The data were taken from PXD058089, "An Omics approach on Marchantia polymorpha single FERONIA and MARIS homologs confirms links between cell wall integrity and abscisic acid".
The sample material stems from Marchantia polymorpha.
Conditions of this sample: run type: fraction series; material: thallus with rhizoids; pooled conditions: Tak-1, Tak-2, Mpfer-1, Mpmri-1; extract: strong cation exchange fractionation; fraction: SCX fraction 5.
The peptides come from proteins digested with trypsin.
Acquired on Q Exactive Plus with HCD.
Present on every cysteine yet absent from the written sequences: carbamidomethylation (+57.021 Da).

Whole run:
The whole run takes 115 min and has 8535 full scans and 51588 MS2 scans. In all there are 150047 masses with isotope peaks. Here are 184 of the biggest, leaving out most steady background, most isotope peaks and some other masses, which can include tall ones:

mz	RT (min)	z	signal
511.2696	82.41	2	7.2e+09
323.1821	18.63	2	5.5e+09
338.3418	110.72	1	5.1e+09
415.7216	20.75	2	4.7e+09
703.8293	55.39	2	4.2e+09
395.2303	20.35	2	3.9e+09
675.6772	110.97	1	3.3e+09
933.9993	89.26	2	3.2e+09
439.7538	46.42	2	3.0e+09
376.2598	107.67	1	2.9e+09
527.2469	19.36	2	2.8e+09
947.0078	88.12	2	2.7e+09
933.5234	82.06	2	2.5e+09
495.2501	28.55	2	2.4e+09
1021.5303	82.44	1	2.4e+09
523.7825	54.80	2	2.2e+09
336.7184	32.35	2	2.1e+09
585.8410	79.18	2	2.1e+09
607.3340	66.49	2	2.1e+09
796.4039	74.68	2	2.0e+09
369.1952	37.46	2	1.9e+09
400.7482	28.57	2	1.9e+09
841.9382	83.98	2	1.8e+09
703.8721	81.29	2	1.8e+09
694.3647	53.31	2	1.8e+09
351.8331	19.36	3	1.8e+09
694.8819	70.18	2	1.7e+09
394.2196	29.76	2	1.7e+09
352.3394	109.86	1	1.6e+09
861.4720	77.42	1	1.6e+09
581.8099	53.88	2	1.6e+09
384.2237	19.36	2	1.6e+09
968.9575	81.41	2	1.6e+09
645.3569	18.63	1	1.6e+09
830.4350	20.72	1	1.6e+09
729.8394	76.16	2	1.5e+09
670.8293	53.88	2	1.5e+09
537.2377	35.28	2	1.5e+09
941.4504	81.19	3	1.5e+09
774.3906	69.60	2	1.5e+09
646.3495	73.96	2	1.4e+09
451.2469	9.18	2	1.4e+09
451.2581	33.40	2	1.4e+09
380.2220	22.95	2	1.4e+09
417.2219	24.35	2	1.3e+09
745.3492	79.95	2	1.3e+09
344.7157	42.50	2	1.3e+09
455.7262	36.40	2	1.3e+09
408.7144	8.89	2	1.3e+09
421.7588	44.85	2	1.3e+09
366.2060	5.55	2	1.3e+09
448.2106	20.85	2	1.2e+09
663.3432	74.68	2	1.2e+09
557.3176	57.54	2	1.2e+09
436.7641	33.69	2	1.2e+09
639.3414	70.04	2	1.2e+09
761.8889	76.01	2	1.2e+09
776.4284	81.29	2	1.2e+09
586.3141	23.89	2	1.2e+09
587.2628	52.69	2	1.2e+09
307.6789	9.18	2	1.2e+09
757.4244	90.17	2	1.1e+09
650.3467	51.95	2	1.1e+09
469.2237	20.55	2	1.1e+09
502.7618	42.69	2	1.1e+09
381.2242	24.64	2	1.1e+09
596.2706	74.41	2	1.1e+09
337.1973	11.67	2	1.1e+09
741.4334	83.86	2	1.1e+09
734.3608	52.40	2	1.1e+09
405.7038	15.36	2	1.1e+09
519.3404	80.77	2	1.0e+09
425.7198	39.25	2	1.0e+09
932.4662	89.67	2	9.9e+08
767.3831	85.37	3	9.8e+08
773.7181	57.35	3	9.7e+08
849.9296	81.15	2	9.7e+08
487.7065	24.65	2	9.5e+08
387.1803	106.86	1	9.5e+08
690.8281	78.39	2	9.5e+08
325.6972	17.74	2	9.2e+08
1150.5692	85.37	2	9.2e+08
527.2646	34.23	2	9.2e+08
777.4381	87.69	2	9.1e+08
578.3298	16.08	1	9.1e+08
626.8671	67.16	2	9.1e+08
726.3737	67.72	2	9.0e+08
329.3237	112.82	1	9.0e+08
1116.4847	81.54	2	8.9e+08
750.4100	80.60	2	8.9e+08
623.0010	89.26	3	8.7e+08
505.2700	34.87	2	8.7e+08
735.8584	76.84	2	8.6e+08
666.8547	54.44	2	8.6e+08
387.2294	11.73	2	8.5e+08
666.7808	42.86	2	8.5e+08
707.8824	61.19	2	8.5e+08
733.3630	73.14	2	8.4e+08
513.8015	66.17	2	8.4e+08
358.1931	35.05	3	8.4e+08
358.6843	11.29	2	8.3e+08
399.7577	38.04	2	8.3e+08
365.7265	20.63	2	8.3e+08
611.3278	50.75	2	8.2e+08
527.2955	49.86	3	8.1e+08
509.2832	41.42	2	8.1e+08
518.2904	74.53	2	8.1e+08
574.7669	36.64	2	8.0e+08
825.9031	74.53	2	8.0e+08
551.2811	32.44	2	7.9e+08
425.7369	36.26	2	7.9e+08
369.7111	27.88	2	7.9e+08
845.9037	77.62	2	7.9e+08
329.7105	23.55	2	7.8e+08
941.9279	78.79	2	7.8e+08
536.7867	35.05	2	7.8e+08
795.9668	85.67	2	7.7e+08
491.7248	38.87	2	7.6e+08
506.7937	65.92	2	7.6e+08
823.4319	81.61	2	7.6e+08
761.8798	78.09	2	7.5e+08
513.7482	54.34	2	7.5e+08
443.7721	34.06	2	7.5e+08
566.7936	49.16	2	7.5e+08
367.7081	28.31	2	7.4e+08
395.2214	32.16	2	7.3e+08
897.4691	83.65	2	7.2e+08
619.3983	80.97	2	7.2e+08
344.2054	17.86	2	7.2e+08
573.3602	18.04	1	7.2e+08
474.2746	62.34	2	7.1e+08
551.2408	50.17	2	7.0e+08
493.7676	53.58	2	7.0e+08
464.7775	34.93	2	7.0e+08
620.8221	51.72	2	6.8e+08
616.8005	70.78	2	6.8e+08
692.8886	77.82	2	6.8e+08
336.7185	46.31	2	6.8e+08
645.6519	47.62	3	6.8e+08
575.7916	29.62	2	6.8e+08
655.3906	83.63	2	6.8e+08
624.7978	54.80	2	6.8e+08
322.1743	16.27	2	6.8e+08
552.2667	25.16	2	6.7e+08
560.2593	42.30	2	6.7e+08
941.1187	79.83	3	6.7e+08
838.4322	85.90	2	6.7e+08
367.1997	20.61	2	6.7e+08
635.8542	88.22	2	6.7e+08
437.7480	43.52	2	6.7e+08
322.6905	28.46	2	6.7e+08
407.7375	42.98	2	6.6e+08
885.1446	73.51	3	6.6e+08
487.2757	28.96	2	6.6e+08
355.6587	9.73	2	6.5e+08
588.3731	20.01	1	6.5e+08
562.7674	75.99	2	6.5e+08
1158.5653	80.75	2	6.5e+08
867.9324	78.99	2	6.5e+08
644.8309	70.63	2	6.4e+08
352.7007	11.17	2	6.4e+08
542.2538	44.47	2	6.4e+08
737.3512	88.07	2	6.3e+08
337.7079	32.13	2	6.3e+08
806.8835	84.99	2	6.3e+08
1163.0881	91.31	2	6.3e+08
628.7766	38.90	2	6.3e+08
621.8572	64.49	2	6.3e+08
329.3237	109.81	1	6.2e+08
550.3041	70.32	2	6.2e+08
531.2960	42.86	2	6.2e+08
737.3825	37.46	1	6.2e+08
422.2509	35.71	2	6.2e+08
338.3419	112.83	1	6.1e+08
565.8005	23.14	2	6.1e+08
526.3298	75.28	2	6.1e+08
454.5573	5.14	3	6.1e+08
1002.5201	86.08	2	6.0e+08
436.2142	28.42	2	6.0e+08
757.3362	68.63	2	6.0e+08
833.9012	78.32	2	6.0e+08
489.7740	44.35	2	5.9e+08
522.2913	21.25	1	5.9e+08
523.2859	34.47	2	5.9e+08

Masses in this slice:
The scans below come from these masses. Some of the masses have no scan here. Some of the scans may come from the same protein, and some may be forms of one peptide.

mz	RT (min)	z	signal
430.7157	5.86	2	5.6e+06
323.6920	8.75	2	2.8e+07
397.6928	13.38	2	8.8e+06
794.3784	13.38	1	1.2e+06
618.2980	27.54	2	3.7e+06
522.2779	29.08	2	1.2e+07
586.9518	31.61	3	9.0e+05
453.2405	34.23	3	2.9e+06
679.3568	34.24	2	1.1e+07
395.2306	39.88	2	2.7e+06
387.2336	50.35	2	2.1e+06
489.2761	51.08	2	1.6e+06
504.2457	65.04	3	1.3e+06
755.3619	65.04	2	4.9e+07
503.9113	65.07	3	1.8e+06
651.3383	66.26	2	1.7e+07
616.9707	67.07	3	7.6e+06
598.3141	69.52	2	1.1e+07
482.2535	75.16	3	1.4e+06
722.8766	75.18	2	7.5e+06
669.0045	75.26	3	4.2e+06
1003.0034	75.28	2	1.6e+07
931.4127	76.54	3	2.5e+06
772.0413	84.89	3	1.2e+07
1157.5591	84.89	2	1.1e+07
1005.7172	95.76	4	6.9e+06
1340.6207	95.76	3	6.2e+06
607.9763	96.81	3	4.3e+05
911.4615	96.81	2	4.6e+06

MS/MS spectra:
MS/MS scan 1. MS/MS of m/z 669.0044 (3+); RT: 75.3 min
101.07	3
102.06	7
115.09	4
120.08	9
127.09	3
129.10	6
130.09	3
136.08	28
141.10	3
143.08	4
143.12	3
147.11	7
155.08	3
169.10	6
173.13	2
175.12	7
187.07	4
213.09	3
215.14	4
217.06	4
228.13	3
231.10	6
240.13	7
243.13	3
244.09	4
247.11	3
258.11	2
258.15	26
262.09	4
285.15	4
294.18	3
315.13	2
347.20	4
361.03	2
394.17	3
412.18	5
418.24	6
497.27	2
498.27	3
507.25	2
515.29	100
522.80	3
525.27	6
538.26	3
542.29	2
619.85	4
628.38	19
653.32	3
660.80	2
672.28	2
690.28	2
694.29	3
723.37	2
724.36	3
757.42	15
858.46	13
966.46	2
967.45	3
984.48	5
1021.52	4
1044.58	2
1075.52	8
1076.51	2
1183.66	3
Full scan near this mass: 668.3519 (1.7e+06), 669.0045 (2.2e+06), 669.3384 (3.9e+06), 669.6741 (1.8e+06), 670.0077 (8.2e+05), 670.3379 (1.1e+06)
Annotated peaks:
  175.12 y1 +R
  347.20 y3 +AT
  418.24 y4 +A
  515.29 y5 +P
  628.38 y6 +L
  757.42 y7 +E
  858.46 y8 +T
  1021.52 y9 +Y
  542.29 b6
  984.48 b11
  498.27 y5-NH3
  240.13 b3-H2O
  412.18 b5-NH3
  525.27 b6-NH3
  653.32 b7-NH3
  724.36 b8-NH3
  966.46 b11-H2O
  967.45 b11-NH3
  115.09 internal-AA-CO
  141.10 internal-PA-CO
  143.08 internal-AA
  169.10 internal-PA
  187.07 internal-GE
  213.09 internal-TE-H2O
  215.14 internal-EL-CO
  228.13 internal-NL
  231.10 internal-TE
  243.13 internal-EL
  244.09 internal-GGE
  285.15 internal-IGN
  315.13 internal-AGGE
  101.07 immonium Q
  102.06 immonium E
  136.08 immonium Y
First choice: GSIGNLQAGGEYTELPAATR
Certainty: confident, 99%

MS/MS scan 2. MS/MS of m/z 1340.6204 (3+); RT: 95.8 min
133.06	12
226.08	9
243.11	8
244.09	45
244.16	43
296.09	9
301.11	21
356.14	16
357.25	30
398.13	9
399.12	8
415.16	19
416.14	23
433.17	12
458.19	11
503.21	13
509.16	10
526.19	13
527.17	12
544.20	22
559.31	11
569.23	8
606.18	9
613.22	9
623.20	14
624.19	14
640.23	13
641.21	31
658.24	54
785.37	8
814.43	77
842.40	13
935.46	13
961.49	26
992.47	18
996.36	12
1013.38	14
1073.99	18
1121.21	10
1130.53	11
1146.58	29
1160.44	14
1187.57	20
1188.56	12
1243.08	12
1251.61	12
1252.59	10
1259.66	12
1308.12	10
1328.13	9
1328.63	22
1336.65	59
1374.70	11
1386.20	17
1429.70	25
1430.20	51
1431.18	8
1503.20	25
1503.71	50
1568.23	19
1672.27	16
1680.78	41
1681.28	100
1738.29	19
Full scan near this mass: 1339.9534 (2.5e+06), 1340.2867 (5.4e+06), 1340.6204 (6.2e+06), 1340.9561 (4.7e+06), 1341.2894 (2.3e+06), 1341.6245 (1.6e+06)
Annotated peaks:
  244.16 y2 +PK
  357.25 y3 +L
  559.31 y5 +SD
  814.43 y8 +PGT
  961.49 y9 +F
  1146.58 y11 +GQ
  1259.66 y12 +I
  1374.70 y13 +D
  842.40 y16++ +DGH
  935.46 y18++ +SV
  992.47 y19++ +N
  1073.99 y20++ +Y
  1130.53 y21++ +L
  1187.57 y22++ +N
  1251.61 y23++ +Q
  1308.12 y24++ +L
  1336.65 y25++ +G
  1386.20 y26++ +V
  1429.70 y27++ +S
  1680.78 y31++
  244.09 b2 +DQ
  301.11 b3 +G
  416.14 b4 +D
  544.20 b5 +Q
  658.24 b6 +N
  1013.38 b9 +PEE
  1160.44 b10 +F
  1243.08 y23-NH3++
  1328.13 y25-NH3++
  1672.27 y31-NH3++
  226.08 b2-H2O
  398.13 b4-H2O
  399.12 b4-NH3
  526.19 b5-H2O
  527.17 b5-NH3
  640.23 b6-H2O
  641.21 b6-NH3
  996.36 b9-NH3
  243.11 internal-QN
  356.14 internal-PEE
  415.16 internal-GDQN
  458.19 internal-PGTSD
  503.21 internal-PEEF
  1328.63 y25-NH3++ iso1
  1430.20 y27++ iso1
  1681.28 y31++ iso1
First choice: DQGDQNPEEFSVGLQNLYNSVDGHDIGQFPGTSDLPK isolated at M+2
Certainty: confident, 99%

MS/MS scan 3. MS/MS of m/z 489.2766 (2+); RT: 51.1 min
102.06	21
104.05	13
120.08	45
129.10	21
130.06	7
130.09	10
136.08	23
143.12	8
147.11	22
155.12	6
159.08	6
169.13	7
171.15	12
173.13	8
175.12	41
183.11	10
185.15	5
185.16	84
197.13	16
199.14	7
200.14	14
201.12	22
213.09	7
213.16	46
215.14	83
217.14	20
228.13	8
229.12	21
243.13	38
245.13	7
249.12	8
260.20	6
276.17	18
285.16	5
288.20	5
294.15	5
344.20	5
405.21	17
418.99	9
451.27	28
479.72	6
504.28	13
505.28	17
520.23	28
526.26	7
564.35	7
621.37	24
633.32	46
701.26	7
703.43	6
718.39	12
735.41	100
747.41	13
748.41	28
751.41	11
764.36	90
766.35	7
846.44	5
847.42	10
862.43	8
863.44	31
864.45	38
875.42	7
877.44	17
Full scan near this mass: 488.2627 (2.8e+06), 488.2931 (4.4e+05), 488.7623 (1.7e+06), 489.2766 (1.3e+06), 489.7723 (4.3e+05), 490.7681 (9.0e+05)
Annotated peaks:
  175.12 y1 +R
  288.20 y2 +L
  451.27 y3 +Y
  564.35 y4 +I
  621.37 y5 +G
  735.41 y6 +N
  864.45 y7 +E
  243.13 b2 +LE
  718.39 y6-NH3
  846.44 y7-H2O
  847.42 y7-NH3
  215.14 a2
  285.16 internal-NGI
  102.06 immonium E
  136.08 immonium Y
First choice: LENGIYLR
Certainty: confident, 99%

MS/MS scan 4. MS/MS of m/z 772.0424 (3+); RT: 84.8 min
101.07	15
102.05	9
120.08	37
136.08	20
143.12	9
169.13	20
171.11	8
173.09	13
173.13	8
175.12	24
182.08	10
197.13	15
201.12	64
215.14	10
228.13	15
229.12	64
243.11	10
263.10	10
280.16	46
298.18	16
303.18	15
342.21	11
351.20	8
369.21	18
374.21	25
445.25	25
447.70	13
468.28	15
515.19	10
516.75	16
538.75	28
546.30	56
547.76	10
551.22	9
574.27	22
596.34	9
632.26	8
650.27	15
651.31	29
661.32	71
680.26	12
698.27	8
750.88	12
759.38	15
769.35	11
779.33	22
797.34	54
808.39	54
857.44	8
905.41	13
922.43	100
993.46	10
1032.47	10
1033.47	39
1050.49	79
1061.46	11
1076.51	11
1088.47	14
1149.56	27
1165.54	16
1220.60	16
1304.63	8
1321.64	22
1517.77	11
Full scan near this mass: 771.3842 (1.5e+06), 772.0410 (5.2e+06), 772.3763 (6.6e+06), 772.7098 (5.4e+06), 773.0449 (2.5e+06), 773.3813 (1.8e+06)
Annotated peaks:
  175.12 y1 +R
  303.18 y2 +Q
  374.21 y3 +A
  445.25 y4 +A
  546.30 y5 +T
  661.32 y6 +D
  808.39 y7 +F
  922.43 y8 +N
  1050.49 y9 +Q
  1149.56 y10 +V
  1220.60 y11 +A
  1321.64 y12 +T
  1517.77 y14 +PV
  759.38 y14++
  229.12 b2 +VE
  650.27 b7
  797.34 b8 +F
  993.46 b10 +PV
  1165.54 b12 +TA
  905.41 y8-NH3
  1032.47 y9-H2O
  1033.47 y9-NH3
  516.75 y9-H2O++
  1304.63 y12-NH3
  750.88 y14-NH3++
  632.26 b7-H2O
  779.33 b8-H2O
  1076.51 b11-H2O
  201.12 a2
  143.12 internal-AV-CO
  169.13 internal-PV-CO
  171.11 internal-AV
  173.09 internal-TA
  197.13 internal-PV
  228.13 internal-VQ
  243.11 internal-QN
  263.10 internal-FD
  280.16 internal-PVT-H2O
  298.18 internal-PVT
  369.21 internal-PVTA
  468.28 internal-PVTAV
  596.34 internal-PVTAVQ
  101.07 immonium Q
  102.05 immonium E
  120.08 immonium F
  136.08 immonium Y
First choice: VEGGGSYFPVTAVQNFDTAAQR
Certainty: confident, 99%

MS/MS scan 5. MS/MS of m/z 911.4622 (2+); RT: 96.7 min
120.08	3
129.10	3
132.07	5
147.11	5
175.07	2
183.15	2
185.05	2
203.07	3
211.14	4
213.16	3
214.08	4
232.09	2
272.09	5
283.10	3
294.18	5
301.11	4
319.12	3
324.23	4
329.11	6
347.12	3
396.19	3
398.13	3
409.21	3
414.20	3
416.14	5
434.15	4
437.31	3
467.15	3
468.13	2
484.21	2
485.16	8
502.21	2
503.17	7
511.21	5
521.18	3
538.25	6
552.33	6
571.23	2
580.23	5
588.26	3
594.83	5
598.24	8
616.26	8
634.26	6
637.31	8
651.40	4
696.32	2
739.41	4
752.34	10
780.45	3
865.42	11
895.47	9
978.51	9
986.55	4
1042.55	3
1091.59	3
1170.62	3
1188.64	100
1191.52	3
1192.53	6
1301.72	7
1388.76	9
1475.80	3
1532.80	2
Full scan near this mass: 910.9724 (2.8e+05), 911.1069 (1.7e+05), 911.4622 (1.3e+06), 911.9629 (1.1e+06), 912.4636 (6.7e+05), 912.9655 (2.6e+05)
Annotated peaks:
  147.11 y1 +K
  294.18 y2 +F
  409.21 y3 +D
  538.25 y4 +E
  637.31 y5 +V
  752.34 y6 +D
  865.42 y7 +L
  978.51 y8 +L
  1091.59 y9 +L
  1188.64 y10 +P
  594.83 y10++
  1301.72 y11 +L
  1388.76 y12 +S
  1475.80 y13 +S
  1532.80 y14 +G
  203.07 b2 +DS
  347.12 b4 +SG
  434.15 b5 +S
  521.18 b6 +S
  634.26 b7 +L
  129.10 y1-H2O
  185.05 b2-H2O
  272.09 b3-H2O
  329.11 b4-H2O
  416.14 b5-H2O
  503.17 b6-H2O
  616.26 b7-H2O
  175.07 a2
  319.12 a4
  183.15 internal-LP-CO
  211.14 internal-LP
  214.08 internal-SSG-H2O
  232.09 internal-SSG
  324.23 internal-LPL
  437.31 internal-LPLL
  552.33 internal-PLLLD
  120.08 immonium F
First choice: DSSGSSLPLLLDVEDFK
Certainty: confident, 99%

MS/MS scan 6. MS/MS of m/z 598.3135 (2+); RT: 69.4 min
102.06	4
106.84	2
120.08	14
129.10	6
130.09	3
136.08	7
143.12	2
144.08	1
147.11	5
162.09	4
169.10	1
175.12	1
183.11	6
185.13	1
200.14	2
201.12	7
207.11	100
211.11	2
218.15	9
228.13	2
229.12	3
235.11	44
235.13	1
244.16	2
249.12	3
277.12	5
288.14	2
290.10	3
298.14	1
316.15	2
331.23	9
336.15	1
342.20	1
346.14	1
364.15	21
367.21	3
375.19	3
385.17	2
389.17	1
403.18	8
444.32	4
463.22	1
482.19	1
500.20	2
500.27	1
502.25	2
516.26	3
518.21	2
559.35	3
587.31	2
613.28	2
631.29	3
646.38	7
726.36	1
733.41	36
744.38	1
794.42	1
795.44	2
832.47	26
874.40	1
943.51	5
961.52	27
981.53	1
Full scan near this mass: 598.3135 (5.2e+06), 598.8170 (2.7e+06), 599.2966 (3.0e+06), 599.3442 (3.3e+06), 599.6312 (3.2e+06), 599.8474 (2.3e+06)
Annotated peaks:
  147.11 y1 +K
  218.15 y2 +A
  331.23 y3 +I
  444.32 y4 +I
  559.35 y5 +D
  646.38 y6 +S
  733.41 y7 +S
  367.21 y7++
  832.47 y8 +V
  961.52 y9 +E
  235.11 b2 +SF
  364.15 b3 +E
  463.22 b4 +V
  129.10 y1-H2O
  130.09 y1-NH3
  200.14 y2-H2O
  201.12 y2-NH3
  943.51 y9-H2O
  346.14 b3-H2O
  207.11 a2
  336.15 a3
  185.13 internal-IA
  211.11 internal-EV-H2O
  229.12 internal-EV
  249.12 internal-FE-CO
  277.12 internal-FE
  290.10 internal-SSD
  298.14 internal-EVS-H2O
  316.15 internal-EVS
  342.20 internal-DII
  389.17 internal-VSSD
  403.18 internal-EVSS
  102.06 immonium E
  120.08 immonium F
First choice: SFEVSSDIIAK
Certainty: confident, 99%

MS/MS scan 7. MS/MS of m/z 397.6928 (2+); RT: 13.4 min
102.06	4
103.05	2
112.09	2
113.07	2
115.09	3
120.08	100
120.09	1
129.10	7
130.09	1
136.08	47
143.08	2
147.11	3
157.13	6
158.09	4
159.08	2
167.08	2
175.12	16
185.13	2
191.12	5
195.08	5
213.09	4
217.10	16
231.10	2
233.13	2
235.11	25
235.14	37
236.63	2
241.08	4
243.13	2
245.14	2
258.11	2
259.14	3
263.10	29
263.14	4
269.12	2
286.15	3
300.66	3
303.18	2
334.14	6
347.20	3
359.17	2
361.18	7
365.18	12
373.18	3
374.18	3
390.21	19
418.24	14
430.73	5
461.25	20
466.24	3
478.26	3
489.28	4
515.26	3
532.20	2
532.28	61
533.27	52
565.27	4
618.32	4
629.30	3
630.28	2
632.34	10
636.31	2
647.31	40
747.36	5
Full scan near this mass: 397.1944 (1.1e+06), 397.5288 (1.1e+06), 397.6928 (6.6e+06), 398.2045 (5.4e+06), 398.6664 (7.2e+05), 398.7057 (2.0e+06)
Annotated peaks:
  175.12 y1 +R
  303.18 y2 +Q
  390.21 y3 +S
  461.25 y4 +A
  532.28 y5 +A
  647.31 y6 +D
  263.10 b2 +FD
  334.14 b3 +A
  158.09 y1-NH3
  286.15 y2-NH3
  373.18 y3-NH3
  515.26 y5-NH3
  629.30 y6-H2O
  630.28 y6-NH3
  235.11 a2
  115.09 internal-AA-CO
  143.08 internal-AA
  159.08 internal-AS
  258.11 internal-DAA
  112.09 immonium R-NH3
  120.08 immonium F
First choice: FDAASQR
Certainty: confident, 99%
Probable co-eluting peptide: YVDAATR [z=2] - b2 263.14, y3 347.20, y4 418.24, y5 533.27, y6 632.34

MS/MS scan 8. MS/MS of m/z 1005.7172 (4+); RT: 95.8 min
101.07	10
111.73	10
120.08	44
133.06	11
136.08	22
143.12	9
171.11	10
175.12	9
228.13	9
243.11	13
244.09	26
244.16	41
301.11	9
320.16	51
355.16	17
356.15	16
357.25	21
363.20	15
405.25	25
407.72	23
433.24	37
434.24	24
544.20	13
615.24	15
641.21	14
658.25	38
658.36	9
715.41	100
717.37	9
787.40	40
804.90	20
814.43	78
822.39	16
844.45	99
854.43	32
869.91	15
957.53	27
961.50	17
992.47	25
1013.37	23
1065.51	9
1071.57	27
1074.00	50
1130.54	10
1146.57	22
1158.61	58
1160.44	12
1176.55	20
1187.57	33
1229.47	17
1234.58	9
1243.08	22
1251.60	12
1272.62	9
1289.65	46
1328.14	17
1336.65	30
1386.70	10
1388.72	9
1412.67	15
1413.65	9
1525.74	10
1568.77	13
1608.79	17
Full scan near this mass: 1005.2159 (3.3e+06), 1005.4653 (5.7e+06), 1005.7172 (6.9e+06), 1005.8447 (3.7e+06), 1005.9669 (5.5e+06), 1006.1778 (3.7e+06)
Annotated peaks:
  244.16 y2 +PK
  357.25 y3 +L
  717.37 y7
  814.43 y8 +P
  407.72 y8++
  961.50 y9 +F
  1146.57 y11 +GQ
  1568.77 y15
  992.47 y19++
  1074.00 y20++ +Y
  1130.54 y21++ +L
  1187.57 y22++ +N
  1251.60 y23++ +Q
  1336.65 y25++ +GL
  244.09 b2 +DQ
  301.11 b3 +G
  544.20 b5 +DQ
  658.25 b6 +N
  1013.37 b9 +PEE
  1160.44 b10 +F
  1243.08 y23-NH3++
  1328.14 y25-NH3++
  641.21 b6-NH3
  1229.47 b11-H2O
  143.12 internal-GL-CO
  171.11 internal-GL
  228.13 internal-NL
  243.11 internal-QN
  356.15 internal-PEE
  101.07 immonium Q
  120.08 immonium F
  136.08 immonium Y
First choice: DQGDQNPEEFSVGLQNLYNSVDGHDIGQFPGTSDLPK isolated at M+2
Certainty: confident, 99%

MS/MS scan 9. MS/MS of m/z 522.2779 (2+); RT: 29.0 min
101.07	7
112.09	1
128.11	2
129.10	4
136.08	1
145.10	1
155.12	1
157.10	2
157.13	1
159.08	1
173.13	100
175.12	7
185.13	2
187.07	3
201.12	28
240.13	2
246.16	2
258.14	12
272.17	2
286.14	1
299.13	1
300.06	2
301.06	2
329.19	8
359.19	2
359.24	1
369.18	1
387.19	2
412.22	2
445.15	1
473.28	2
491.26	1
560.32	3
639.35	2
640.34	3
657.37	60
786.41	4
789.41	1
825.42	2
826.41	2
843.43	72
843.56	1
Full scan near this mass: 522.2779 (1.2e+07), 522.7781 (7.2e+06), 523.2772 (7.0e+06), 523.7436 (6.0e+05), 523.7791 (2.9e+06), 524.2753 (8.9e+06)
Annotated peaks:
  175.12 y1 +R
  246.16 y2 +A
  359.24 y3 +I
  473.28 y4 +N
  560.32 y5 +S
  657.37 y6 +P
  329.19 y6++
  786.41 y7 +E
  843.43 y8 +G
  201.12 b2 +TV
  258.14 b3 +G
  387.19 b4 +E
  639.35 y6-H2O
  640.34 y6-NH3
  825.42 y8-H2O
  826.41 y8-NH3
  240.13 b3-H2O
  369.18 b4-H2O
  173.13 a2
  359.19 a4
  129.10 internal-VG-CO
  157.10 internal-VG
  157.13 internal-IA-CO
  159.08 internal-GE-CO
  185.13 internal-IA
  187.07 internal-GE
  286.14 internal-VGE
  299.13 internal-PSN
  412.22 internal-PSNI
  112.09 immonium R-NH3
First choice: TVGEPSNIAR
Certainty: confident, 99%

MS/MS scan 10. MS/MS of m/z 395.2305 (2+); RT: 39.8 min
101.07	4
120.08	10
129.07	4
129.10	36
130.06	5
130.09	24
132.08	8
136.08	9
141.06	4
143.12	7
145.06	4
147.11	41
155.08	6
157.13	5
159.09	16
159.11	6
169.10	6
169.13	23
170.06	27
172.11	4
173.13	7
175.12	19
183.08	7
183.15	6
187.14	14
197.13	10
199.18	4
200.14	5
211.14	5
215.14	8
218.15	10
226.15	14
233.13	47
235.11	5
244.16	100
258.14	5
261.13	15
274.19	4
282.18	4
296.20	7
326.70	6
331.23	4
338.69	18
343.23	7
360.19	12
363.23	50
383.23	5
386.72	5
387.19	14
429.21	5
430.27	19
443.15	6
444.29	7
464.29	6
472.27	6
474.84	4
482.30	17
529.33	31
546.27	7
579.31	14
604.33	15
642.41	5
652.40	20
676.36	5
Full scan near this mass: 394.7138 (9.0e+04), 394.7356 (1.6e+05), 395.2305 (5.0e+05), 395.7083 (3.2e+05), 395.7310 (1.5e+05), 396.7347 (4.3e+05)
Annotated peaks:
  147.11 y1 +K
  244.16 y2 +P
  343.23 y3 +V
  430.27 y4 +S
  529.33 y5 +V
  642.41 y6 +L
  261.13 b2 +M[+15.9949]L
  360.19 b3 +V
  129.10 y1-H2O
  130.09 y1-NH3
  226.15 y2-H2O
  197.13 b2-CH4SO
  296.20 b3-CH4SO
  383.23 b4-CH4SO
  429.21 b4-H2O
  482.30 b5-CH4SO
  233.13 a2
  363.23 precursor-CH4SO++
  386.72 precursor-NH3++
First choice: M[+15.9949]LVSVPK
Certainty: confident, 99%

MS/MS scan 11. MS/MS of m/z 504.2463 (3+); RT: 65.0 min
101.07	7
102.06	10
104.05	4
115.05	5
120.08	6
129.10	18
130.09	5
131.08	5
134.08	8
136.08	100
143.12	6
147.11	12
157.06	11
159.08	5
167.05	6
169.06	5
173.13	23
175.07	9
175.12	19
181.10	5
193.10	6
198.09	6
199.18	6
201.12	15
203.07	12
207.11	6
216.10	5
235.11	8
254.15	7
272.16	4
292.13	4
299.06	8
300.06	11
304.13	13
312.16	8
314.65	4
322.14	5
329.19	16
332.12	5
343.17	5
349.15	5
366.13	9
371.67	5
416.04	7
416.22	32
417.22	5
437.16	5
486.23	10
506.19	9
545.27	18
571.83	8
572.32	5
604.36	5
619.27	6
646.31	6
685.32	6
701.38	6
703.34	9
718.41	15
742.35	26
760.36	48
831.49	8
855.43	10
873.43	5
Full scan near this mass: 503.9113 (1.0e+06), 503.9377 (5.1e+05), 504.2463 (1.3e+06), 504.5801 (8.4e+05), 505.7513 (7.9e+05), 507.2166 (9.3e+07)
Annotated peaks:
  175.12 y1 +R
  329.19 y3 +PG
  416.22 y4 +S
  545.27 y5 +E
  646.31 y6 +T
  703.34 y7 +G
  760.36 y8 +G
  873.43 y9 +I
  203.07 b2 +SD
  366.13 b3 +Y
  437.16 b4 +A
  312.16 y3-NH3
  314.65 y6-H2O++
  685.32 y7-H2O
  343.17 y7-H2O++
  742.35 y8-H2O
  371.67 y8-H2O++
  855.43 y9-H2O
  506.19 b5-H2O
  619.27 b6-H2O
  175.07 a2
  115.05 internal-GG
  131.08 internal-AS-CO
  159.08 internal-AS
  173.13 internal-SI-CO
  198.09 internal-GGT-H2O
  201.12 internal-SI
  207.11 internal-YA-CO
  216.10 internal-GGT
  235.11 internal-YA
  254.15 internal-ASI-H2O
  272.16 internal-ASI
  304.13 internal-YAS-H2O
  322.14 internal-YAS
  102.06 immonium E
  136.08 immonium Y
First choice: SDYASIIGGTESPGR isolated at M+1
Certainty: confident, 99%

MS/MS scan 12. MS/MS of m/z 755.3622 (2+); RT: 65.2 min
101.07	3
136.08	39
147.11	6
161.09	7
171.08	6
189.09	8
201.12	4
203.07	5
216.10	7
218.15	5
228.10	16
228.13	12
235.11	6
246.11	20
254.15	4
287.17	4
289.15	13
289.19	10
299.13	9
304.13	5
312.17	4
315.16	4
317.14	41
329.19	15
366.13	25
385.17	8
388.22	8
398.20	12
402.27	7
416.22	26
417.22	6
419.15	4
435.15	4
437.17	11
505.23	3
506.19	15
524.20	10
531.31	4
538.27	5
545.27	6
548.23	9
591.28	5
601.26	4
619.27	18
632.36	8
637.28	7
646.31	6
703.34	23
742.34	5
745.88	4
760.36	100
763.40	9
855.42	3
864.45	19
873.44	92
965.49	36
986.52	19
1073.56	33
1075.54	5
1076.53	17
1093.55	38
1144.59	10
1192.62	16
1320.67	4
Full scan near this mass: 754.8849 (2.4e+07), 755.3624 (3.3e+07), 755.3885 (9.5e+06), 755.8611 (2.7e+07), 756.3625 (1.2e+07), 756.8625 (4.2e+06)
Annotated peaks:
  329.19 y3 +PGR
  416.22 y4 +S
  545.27 y5 +E
  646.31 y6 +T
  703.34 y7 +G
  760.36 y8 +G
  873.44 y9 +I
  986.52 y10 +I
  1073.56 y11 +S
  1144.59 y12 +A
  203.07 b2 +SD
  366.13 b3 +Y
  437.17 b4 +A
  524.20 b5 +S
  637.28 b6 +I
  312.17 y3-NH3
  742.34 y8-H2O
  855.42 y9-H2O
  419.15 b4-H2O
  506.19 b5-H2O
  619.27 b6-H2O
  201.12 internal-SI
  216.10 internal-GGT
  228.13 internal-IGG
  235.11 internal-YA
  136.08 immonium Y
First choice: SDYASIIGGTESPGR
Certainty: confident, 99%
Probable co-eluting peptide: TSGAVQTTMTELAAK [z=2] - y1 147.11, b2 189.09, y2 218.15, b3 246.11, y3 289.19, b4 317.14, y4 402.27, y5 531.31, y6 632.36, y7 763.40, y8 864.45, y9 965.49, y10 1093.55, y11 1192.62, y13 1320.67

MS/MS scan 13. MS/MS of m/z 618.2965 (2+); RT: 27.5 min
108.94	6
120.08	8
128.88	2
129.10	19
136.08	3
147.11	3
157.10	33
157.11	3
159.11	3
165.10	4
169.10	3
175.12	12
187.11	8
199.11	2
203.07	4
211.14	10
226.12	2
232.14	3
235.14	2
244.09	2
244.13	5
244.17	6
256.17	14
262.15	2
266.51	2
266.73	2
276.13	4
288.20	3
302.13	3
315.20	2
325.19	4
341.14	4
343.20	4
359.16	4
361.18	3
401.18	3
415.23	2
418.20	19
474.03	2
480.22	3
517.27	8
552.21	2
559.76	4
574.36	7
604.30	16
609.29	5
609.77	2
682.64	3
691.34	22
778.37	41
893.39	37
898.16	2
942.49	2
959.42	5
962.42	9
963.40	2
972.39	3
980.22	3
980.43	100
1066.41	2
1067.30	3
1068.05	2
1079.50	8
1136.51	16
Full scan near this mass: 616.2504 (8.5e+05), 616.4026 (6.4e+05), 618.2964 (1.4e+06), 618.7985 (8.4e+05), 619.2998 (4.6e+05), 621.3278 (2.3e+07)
Annotated peaks:
  175.12 y1 +R
  361.18 y3 +GE
  418.20 y4 +G
  517.27 y5 +V
  604.30 y6 +S
  691.34 y7 +S
  778.37 y8 +S
  893.39 y9 +D
  980.43 y10 +S
  1079.50 y11 +V
  1136.51 y12 +G
  157.10 b2 +VG
  256.17 b3 +V
  343.20 b4 +S
  157.11 y1-H2O
  401.18 y4-NH3
  962.42 y10-H2O
  963.40 y10-NH3
  559.76 y12-H2O++
  325.19 b4-H2O
  129.10 a2
  315.20 a4
  609.29 precursor-H2O++
  159.11 internal-VS-CO
  169.10 internal-VS-H2O
  187.11 internal-VS
  203.07 internal-SD
  226.12 internal-GVS-H2O
  244.09 internal-GGE
  244.13 internal-GVS
  302.13 internal-VSD
  359.16 internal-GVSD
First choice: VGVSDSSSVGGER
Certainty: confident, 99%

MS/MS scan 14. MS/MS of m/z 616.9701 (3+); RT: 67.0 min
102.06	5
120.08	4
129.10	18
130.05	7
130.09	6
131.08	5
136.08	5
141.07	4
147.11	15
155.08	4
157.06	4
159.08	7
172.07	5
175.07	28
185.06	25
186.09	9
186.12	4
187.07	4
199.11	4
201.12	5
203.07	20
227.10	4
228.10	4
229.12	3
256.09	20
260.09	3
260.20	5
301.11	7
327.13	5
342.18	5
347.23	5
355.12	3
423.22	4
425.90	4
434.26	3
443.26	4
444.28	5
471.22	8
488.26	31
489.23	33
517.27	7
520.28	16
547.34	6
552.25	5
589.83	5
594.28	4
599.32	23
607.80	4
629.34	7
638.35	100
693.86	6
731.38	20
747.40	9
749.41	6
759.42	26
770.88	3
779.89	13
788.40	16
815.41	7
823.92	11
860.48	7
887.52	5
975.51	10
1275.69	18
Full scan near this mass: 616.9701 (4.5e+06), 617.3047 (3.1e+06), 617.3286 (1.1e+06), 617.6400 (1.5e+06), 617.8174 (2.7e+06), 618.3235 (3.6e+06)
Annotated peaks:
  147.11 y1 +K
  260.20 y2 +L
  347.23 y3 +S
  434.26 y4 +S
  547.34 y5 +I
  759.42 y7 +PD
  887.52 y8 +K
  589.83 y11++ +GSF
  1275.69 y12 +P
  638.35 y12++
  731.38 y14++ +GE
  788.40 y15++ +N
  823.92 y16++ +A
  203.07 b2 +DS
  129.10 y1-H2O
  130.09 y1-NH3
  629.34 y12-H2O++
  693.86 y13-H2O++
  779.89 y15-NH3++
  815.41 y16-NH3++
  185.06 b2-H2O
  256.09 b3-H2O
  175.07 a2
  131.08 internal-SA-CO
  141.07 internal-SA-H2O
  155.08 internal-PG
  159.08 internal-SA
  172.07 internal-NG
  186.09 internal-AN
  187.07 internal-GE
  199.11 internal-EP-CO
  201.12 internal-IS
  227.10 internal-EP
  229.12 internal-DI
  301.11 internal-NGE
  517.27 internal-PGSFK
  102.06 immonium E
  120.08 immonium F
First choice: DSANGEPGSFKPDISSLK
Certainty: confident, 99%

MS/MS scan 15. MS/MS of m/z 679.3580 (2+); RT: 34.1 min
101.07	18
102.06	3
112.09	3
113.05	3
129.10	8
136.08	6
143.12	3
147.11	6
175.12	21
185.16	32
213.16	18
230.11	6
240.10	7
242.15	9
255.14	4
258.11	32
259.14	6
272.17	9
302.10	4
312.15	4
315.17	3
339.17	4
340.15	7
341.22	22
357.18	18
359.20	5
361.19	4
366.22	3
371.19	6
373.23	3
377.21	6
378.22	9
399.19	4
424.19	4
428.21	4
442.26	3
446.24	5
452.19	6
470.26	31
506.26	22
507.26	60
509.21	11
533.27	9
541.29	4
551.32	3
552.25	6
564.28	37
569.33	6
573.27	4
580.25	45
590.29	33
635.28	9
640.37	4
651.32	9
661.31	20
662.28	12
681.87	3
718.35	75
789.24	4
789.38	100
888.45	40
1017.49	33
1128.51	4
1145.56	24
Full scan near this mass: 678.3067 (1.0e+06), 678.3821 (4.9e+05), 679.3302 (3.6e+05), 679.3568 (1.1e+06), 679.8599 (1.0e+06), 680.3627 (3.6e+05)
Annotated peaks:
  175.12 y1 +R
  272.17 y2 +P
  359.20 y3 +S
  446.24 y4 +S
  533.27 y5 +S
  590.29 y6 +G
  718.35 y8 +GA
  789.38 y9 +A
  888.45 y10 +V
  1017.49 y11 +E
  1145.56 y12 +Q
  573.27 y12++
  213.16 b2 +VI
  341.22 b3 +Q
  470.26 b4 +E
  569.33 b5 +V
  640.37 b6 +A
  255.14 y2-NH3
  564.28 y12-H2O++
  551.32 b5-H2O
  185.16 a2
  442.26 a4
  230.11 internal-QE-CO
  240.10 internal-QE-H2O
  242.15 internal-IQ
  258.11 internal-QE
  339.17 internal-QEV-H2O
  357.18 internal-QEV
  371.19 internal-IQE
  428.21 internal-QEVA
  101.07 immonium Q
  102.06 immonium E
  112.09 immonium R-NH3
First choice: VIQEVAGAGSSSPR
Certainty: confident, 99%

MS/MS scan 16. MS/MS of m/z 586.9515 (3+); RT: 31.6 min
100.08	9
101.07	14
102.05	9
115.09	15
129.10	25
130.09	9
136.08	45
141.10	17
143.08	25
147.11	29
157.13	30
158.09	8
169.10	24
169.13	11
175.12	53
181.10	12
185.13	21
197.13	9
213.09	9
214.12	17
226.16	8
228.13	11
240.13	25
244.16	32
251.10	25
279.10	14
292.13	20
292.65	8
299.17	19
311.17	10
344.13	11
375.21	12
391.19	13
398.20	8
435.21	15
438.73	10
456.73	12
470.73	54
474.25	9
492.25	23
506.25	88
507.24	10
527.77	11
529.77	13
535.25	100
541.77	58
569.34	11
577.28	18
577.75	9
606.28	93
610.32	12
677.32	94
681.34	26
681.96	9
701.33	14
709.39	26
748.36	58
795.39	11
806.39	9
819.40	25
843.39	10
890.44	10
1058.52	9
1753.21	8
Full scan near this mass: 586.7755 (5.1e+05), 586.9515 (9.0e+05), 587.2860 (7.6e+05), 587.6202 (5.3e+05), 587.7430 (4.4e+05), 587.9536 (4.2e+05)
Annotated peaks:
  175.12 y1 +R
  391.19 y3 +SE
  535.25 y5 +GS
  606.28 y6 +A
  677.32 y7 +A
  748.36 y8 +A
  819.40 y9 +A
  890.44 y10 +A
  1058.52 y12 +PA
  529.77 y12++
  701.33 b7
  435.21 b9++ +PA
  470.73 b10++ +A
  506.25 b11++ +A
  541.77 b12++ +A
  577.28 b13++ +A
  158.09 y1-NH3
  115.09 internal-AA-CO
  141.10 internal-PA-CO
  143.08 internal-AA
  169.10 internal-PA
  169.13 internal-PV-CO
  197.13 internal-PV
  214.12 internal-AAA
  226.16 internal-KP
  240.13 internal-PAA
  311.17 internal-PAAA
  102.05 immonium E
First choice: M[+15.9949]N[+0.9840]GGKPVPAAAAAAGSSER
Certainty: fairly confident, 95%

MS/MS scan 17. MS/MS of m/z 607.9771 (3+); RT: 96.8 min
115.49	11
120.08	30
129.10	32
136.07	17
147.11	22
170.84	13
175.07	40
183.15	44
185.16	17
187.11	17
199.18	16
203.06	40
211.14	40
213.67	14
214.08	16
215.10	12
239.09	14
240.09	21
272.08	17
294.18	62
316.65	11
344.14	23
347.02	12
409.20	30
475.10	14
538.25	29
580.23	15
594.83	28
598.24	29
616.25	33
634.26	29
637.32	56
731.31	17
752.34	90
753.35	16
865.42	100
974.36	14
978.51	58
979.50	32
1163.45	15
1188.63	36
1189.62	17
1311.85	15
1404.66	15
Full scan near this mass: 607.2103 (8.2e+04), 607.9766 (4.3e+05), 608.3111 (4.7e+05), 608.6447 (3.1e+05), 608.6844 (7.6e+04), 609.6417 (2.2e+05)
Same neutral mass as scan 5, in a different charge state and at about the same time. The peaks in common include that scan's y3, y4, y5, y6, y7, y8, y10 and y10++.
Annotated peaks:
  147.11 y1 +K
  294.18 y2 +F
  409.20 y3 +D
  538.25 y4 +E
  637.32 y5 +V
  752.34 y6 +D
  865.42 y7 +L
  978.51 y8 +L
  1188.63 y10 +PL
  594.83 y10++
  203.06 b2 +DS
  634.26 b7
  731.31 b8 +P
  129.10 y1-H2O
  272.08 b3-H2O
  616.25 b7-H2O
  175.07 a2
  183.15 internal-LP-CO
  187.11 internal-DV-CO
  211.14 internal-LP
  215.10 internal-DV
  344.14 internal-DVE
  120.08 immonium F
First choice: DSSGSSLPLLLDVEDFK
Certainty: confident, 99%

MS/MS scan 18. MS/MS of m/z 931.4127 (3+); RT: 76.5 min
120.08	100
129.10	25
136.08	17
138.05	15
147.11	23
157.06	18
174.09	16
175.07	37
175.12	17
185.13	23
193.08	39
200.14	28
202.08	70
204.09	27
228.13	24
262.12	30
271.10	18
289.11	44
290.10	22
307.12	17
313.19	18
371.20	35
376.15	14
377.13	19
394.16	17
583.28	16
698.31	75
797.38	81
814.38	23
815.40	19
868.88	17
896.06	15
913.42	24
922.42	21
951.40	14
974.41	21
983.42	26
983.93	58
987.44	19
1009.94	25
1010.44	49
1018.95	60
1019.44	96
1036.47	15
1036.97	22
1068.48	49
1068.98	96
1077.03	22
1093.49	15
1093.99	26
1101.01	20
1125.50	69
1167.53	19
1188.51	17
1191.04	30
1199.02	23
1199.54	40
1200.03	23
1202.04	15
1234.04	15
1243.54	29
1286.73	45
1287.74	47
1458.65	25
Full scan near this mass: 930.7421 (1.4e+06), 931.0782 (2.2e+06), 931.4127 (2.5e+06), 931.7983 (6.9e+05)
Annotated peaks: nothing assigned
First choice: unknown

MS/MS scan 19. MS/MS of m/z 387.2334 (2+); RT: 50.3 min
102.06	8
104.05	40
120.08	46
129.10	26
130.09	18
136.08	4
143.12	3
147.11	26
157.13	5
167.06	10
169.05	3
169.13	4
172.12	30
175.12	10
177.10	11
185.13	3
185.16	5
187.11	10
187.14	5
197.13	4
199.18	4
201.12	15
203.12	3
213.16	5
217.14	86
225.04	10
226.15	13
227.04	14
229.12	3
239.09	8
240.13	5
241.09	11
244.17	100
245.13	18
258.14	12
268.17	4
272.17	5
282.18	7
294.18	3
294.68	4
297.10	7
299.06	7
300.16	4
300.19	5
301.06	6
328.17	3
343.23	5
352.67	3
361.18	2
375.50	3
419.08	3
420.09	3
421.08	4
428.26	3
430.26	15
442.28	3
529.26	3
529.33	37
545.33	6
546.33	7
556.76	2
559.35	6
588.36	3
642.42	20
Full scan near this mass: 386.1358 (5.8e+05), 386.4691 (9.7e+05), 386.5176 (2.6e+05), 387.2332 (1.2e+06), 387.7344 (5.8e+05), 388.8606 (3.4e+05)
Relative to scan 10, this peptide measures about 15.99 Da lighter. The peaks in common include scan 10's y1, y2, y3, y4, y5 and y6. Moved by the same mass: that scan's b2 to 245.13.
Annotated peaks:
  147.11 y1 +K
  244.17 y2 +P
  343.23 y3 +V
  430.26 y4 +S
  529.33 y5 +V
  642.42 y6 +L
  245.13 b2 +ML
  129.10 y1-H2O
  130.09 y1-NH3
  226.15 y2-H2O
  217.14 a2
  169.13 internal-VP-CO
  185.16 internal-LV-CO
  187.11 internal-VS
  197.13 internal-VP
  213.16 internal-LV
  282.18 internal-LVS-H2O
  300.19 internal-LVS
  104.05 immonium M
First choice: MLVSVPK
Certainty: confident, 99%

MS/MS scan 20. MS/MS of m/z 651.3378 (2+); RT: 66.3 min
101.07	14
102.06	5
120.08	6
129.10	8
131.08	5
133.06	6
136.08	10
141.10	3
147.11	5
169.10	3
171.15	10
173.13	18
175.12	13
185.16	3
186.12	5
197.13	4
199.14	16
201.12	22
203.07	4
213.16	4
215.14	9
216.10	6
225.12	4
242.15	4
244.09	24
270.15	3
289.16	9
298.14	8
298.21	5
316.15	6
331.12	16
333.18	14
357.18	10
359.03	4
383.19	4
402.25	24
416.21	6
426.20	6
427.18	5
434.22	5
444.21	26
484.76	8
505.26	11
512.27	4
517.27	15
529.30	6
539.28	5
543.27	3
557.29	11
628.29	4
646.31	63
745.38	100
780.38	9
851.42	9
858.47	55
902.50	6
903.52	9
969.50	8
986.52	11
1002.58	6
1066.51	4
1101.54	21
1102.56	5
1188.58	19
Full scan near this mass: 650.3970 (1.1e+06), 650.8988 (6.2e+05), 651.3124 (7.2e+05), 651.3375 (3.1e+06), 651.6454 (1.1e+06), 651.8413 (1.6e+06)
Annotated peaks:
  175.12 y1 +R
  289.16 y2 +N
  402.25 y3 +I
  517.27 y4 +D
  646.31 y5 +E
  745.38 y6 +V
  858.47 y7 +L
  986.52 y8 +Q
  1101.54 y9 +D
  1188.58 y10 +S
  201.12 b2 +LS
  316.15 b3 +D
  444.21 b4 +Q
  557.29 b5 +L
  969.50 y8-NH3
  484.76 y8-H2O++
  298.14 b3-H2O
  426.20 b4-H2O
  427.18 b4-NH3
  539.28 b5-H2O
  173.13 a2
  416.21 a4
  529.30 a5
  185.16 internal-LV-CO
  203.07 internal-SD
  213.16 internal-LV
  216.10 internal-DQ-CO
  242.15 internal-QL
  244.09 internal-DQ
  331.12 internal-SDQ
  357.18 internal-DQL
  101.07 immonium Q
  102.06 immonium E
First choice: LSDQLVEDINR
Certainty: confident, 99%

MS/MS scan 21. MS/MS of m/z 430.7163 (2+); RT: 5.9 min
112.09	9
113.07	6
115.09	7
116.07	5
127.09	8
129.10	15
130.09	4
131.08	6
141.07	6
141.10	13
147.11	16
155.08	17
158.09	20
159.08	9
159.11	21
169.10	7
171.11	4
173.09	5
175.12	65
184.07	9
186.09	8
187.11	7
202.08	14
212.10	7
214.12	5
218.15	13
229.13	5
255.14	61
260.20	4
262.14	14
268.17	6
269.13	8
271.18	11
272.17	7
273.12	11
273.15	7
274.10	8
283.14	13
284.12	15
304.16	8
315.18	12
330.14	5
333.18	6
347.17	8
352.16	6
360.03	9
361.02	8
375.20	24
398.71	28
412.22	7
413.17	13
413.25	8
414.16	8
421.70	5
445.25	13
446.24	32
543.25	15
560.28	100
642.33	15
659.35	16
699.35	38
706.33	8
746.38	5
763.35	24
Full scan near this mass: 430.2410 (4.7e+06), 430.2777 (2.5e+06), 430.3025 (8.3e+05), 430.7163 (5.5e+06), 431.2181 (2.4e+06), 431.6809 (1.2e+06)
Annotated peaks:
  175.12 y1 +R
  304.16 y2 +E
  375.20 y3 +A
  446.24 y4 +A
  560.28 y5 +N
  659.35 y6 +V
  746.38 y7 +S
  202.08 b3 +GGS
  158.09 y1-NH3
  543.25 y5-NH3
  184.07 b3-H2O
  283.14 b4-H2O
  112.09 immonium R-NH3
First choice: GGSVNAAER
Certainty: confident, 99%

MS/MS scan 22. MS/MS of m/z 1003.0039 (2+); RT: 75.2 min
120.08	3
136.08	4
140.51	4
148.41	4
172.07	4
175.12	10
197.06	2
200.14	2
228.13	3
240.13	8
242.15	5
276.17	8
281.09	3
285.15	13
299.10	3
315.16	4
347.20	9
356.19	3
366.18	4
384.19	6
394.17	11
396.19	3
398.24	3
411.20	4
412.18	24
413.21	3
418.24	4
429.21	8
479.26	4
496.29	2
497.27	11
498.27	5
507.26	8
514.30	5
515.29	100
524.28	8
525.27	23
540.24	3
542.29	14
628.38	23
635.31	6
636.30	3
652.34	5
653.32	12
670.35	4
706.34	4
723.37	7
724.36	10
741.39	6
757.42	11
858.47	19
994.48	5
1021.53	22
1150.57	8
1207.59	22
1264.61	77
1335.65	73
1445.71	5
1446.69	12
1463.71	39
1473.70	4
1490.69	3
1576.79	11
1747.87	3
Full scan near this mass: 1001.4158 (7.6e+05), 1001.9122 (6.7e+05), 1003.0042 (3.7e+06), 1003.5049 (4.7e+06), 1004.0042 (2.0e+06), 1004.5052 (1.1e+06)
The same neutral mass as scan 1, at another charge and at about the same time. The peaks in common include scan 1's y1, y3, y4, y5, y6, y7, y8 and y9.
Annotated peaks:
  175.12 y1 +R
  276.17 y2 +T
  347.20 y3 +A
  418.24 y4 +A
  515.29 y5 +P
  628.38 y6 +L
  757.42 y7 +E
  858.47 y8 +T
  1021.53 y9 +Y
  1150.57 y10 +E
  1207.59 y11 +G
  1264.61 y12 +G
  1335.65 y13 +A
  1463.71 y14 +Q
  1576.79 y15 +L
  315.16 b4
  429.21 b5 +N
  542.29 b6 +L
  670.35 b7 +Q
  741.39 b8 +A
  498.27 y5-NH3
  1445.71 y14-H2O
  1446.69 y14-NH3
  240.13 b3-H2O
  411.20 b5-H2O
  412.18 b5-NH3
  524.28 b6-H2O
  525.27 b6-NH3
  652.34 b7-H2O
  653.32 b7-NH3
  724.36 b8-NH3
  514.30 a6
  994.48 precursor-NH3++
  172.07 internal-GN
  200.14 internal-NL-CO
  228.13 internal-NL
  242.15 internal-LQ
  285.15 internal-IGN
  356.19 internal-NLQ
  398.24 internal-IGNL
  413.21 internal-GNLQ
  136.08 immonium Y
First choice: GSIGNLQAGGEYTELPAATR
Certainty: confident, 99%

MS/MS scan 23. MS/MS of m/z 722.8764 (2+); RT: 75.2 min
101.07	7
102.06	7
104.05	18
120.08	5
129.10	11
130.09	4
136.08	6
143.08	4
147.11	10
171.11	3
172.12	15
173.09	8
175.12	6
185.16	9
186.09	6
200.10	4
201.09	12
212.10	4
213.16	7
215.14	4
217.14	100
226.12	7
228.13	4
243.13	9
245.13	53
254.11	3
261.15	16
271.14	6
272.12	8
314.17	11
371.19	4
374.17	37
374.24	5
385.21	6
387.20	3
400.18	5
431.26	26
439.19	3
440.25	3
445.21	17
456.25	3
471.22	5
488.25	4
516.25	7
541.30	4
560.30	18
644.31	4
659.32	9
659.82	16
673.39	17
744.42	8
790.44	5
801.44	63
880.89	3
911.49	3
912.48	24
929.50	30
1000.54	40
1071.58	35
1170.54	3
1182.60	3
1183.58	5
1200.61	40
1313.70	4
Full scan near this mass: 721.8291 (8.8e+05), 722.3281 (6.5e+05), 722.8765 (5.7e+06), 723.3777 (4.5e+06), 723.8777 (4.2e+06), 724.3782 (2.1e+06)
Annotated peaks:
  147.11 y1 +K
  261.15 y2 +N
  374.24 y3 +L
  431.26 y4 +G
  560.30 y5 +E
  673.39 y6 +L
  744.42 y7 +A
  801.44 y8 +G
  929.50 y9 +Q
  1000.54 y10 +A
  1071.58 y11 +A
  1200.61 y12 +E
  1313.70 y13 +L
  245.13 b2 +ML
  374.17 b3 +E
  445.21 b4 +A
  516.25 b5 +A
  644.31 b6 +Q
  129.10 y1-H2O
  130.09 y1-NH3
  911.49 y9-H2O
  912.48 y9-NH3
  456.25 y9-H2O++
  1182.60 y12-H2O
  1183.58 y12-NH3
  217.14 a2
  488.25 a5
  143.08 internal-AA
  171.11 internal-GL
  173.09 internal-EA-CO
  186.09 internal-QG
  200.10 internal-AQ
  201.09 internal-EA
  215.14 internal-LE-CO
  228.13 internal-LN
  243.13 internal-LE
  254.11 internal-EAA-H2O
  271.14 internal-AAQ
  272.12 internal-EAA
  314.17 internal-LEA
  371.19 internal-GALE
  385.21 internal-LEAA
  400.18 internal-EAAQ
  101.07 immonium Q
  102.06 immonium E
  104.05 immonium M
First choice: MLEAAQGALEGLNK
Certainty: confident, 99%

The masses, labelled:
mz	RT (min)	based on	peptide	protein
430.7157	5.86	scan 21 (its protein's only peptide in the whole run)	GGSVNAAER	Protein TIC 20 (A0AAF6BN42) (rests on one peptide)
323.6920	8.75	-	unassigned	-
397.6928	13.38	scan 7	FDAASQR	Exocyst complex component Sec10 (A0A176VHB3)
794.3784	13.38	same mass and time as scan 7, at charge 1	FDAASQR	Exocyst complex component Sec10 (A0A176VHB3)
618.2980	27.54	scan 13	VGVSDSSSVGGER	Quinolinate synthase, chloroplastic (A0A176WBN5)
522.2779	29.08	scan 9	TVGEPSNIAR	Exocyst complex component Sec10 (A0A176VHB3)
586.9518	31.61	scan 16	M[+15.9949]N[+0.9840]GGKPVPAAAAAAGSSER	Amine oxidase domain-containing protein (A0A176WQ61)
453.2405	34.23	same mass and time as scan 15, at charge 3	VIQEVAGAGSSSPR	Quinolinate synthase, chloroplastic (A0A176WBN5)
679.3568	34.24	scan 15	VIQEVAGAGSSSPR	Quinolinate synthase, chloroplastic (A0A176WBN5)
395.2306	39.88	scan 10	M[+15.9949]LVSVPK	Quinolinate synthase, chloroplastic (A0A176WBN5)
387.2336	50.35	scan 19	MLVSVPK	Quinolinate synthase, chloroplastic (A0A176WBN5)
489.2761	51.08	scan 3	LENGIYLR	Plastid lipid-associated protein/fibrillin conserved domain-containing protein (A0A176VIU2)
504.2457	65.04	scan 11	SDYASIIGGTESPGR isolated at M+1	Plastid lipid-associated protein/fibrillin conserved domain-containing protein (A0A176VIU2)
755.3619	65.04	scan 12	SDYASIIGGTESPGR	Plastid lipid-associated protein/fibrillin conserved domain-containing protein (A0A176VIU2)
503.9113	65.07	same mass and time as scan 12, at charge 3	SDYASIIGGTESPGR	Plastid lipid-associated protein/fibrillin conserved domain-containing protein (A0A176VIU2)
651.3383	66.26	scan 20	LSDQLVEDINR	Quinolinate synthase, chloroplastic (A0A176WBN5)
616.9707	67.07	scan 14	DSANGEPGSFKPDISSLK	Amine oxidase domain-containing protein (A0A176WQ61)
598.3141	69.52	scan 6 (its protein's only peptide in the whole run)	SFEVSSDIIAK	Germin-like protein (A0A176WRP9) (rests on one peptide)
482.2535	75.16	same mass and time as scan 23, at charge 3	MLEAAQGALEGLNK	Exocyst complex component Sec10 (A0A176VHB3)
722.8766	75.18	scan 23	MLEAAQGALEGLNK	Exocyst complex component Sec10 (A0A176VHB3)
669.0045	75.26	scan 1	GSIGNLQAGGEYTELPAATR	Amine oxidase domain-containing protein (A0A176WQ61)
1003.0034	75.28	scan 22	GSIGNLQAGGEYTELPAATR	Amine oxidase domain-containing protein (A0A176WQ61)
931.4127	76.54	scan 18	unassigned	-
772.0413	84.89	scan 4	VEGGGSYFPVTAVQNFDTAAQR	Plastid lipid-associated protein/fibrillin conserved domain-containing protein (A0A176VIU2)
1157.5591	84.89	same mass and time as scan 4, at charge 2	VEGGGSYFPVTAVQNFDTAAQR	Plastid lipid-associated protein/fibrillin conserved domain-containing protein (A0A176VIU2)
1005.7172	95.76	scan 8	DQGDQNPEEFSVGLQNLYNSVDGHDIGQFPGTSDLPK isolated at M+2	Amine oxidase domain-containing protein (A0A176WQ61)
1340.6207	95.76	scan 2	DQGDQNPEEFSVGLQNLYNSVDGHDIGQFPGTSDLPK isolated at M+2	Amine oxidase domain-containing protein (A0A176WQ61)
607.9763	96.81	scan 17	DSSGSSLPLLLDVEDFK	Exocyst complex component Sec10 (A0A176VHB3)
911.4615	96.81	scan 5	DSSGSSLPLLLDVEDFK	Exocyst complex component Sec10 (A0A176VHB3)

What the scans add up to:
- Scans 1, 2, 8, 14, 16 and 22: 4 peptides of Amine oxidase domain-containing protein (AXG93_4034s1080, A0A176WQ61). These scans cover residues 116-133, 258-276, 454-473 and 716-752 of its 761 residues.
- Scans 3, 4, 11 and 12: 3 peptides of Plastid lipid-associated protein/fibrillin conserved domain-containing protein (AXG93_3256s1030, A0A176VIU2). These scans cover residues 123-137 and 154-183 of its 269 residues.
- Scans 5, 7, 9, 17 and 23: 4 peptides of Exocyst complex component Sec10 (AXG93_1860s1140, A0A176VHB3). These scans cover residues 101-117, 362-368, 413-422 and 838-851 of its 963 residues.
- Scans 10, 13, 15, 19 and 20: 4 peptides of Quinolinate synthase, chloroplastic (AXG93_4201s1560, A0A176WBN5). These scans cover residues 225-237, 245-258, 345-351 and 858-868 of its 876 residues.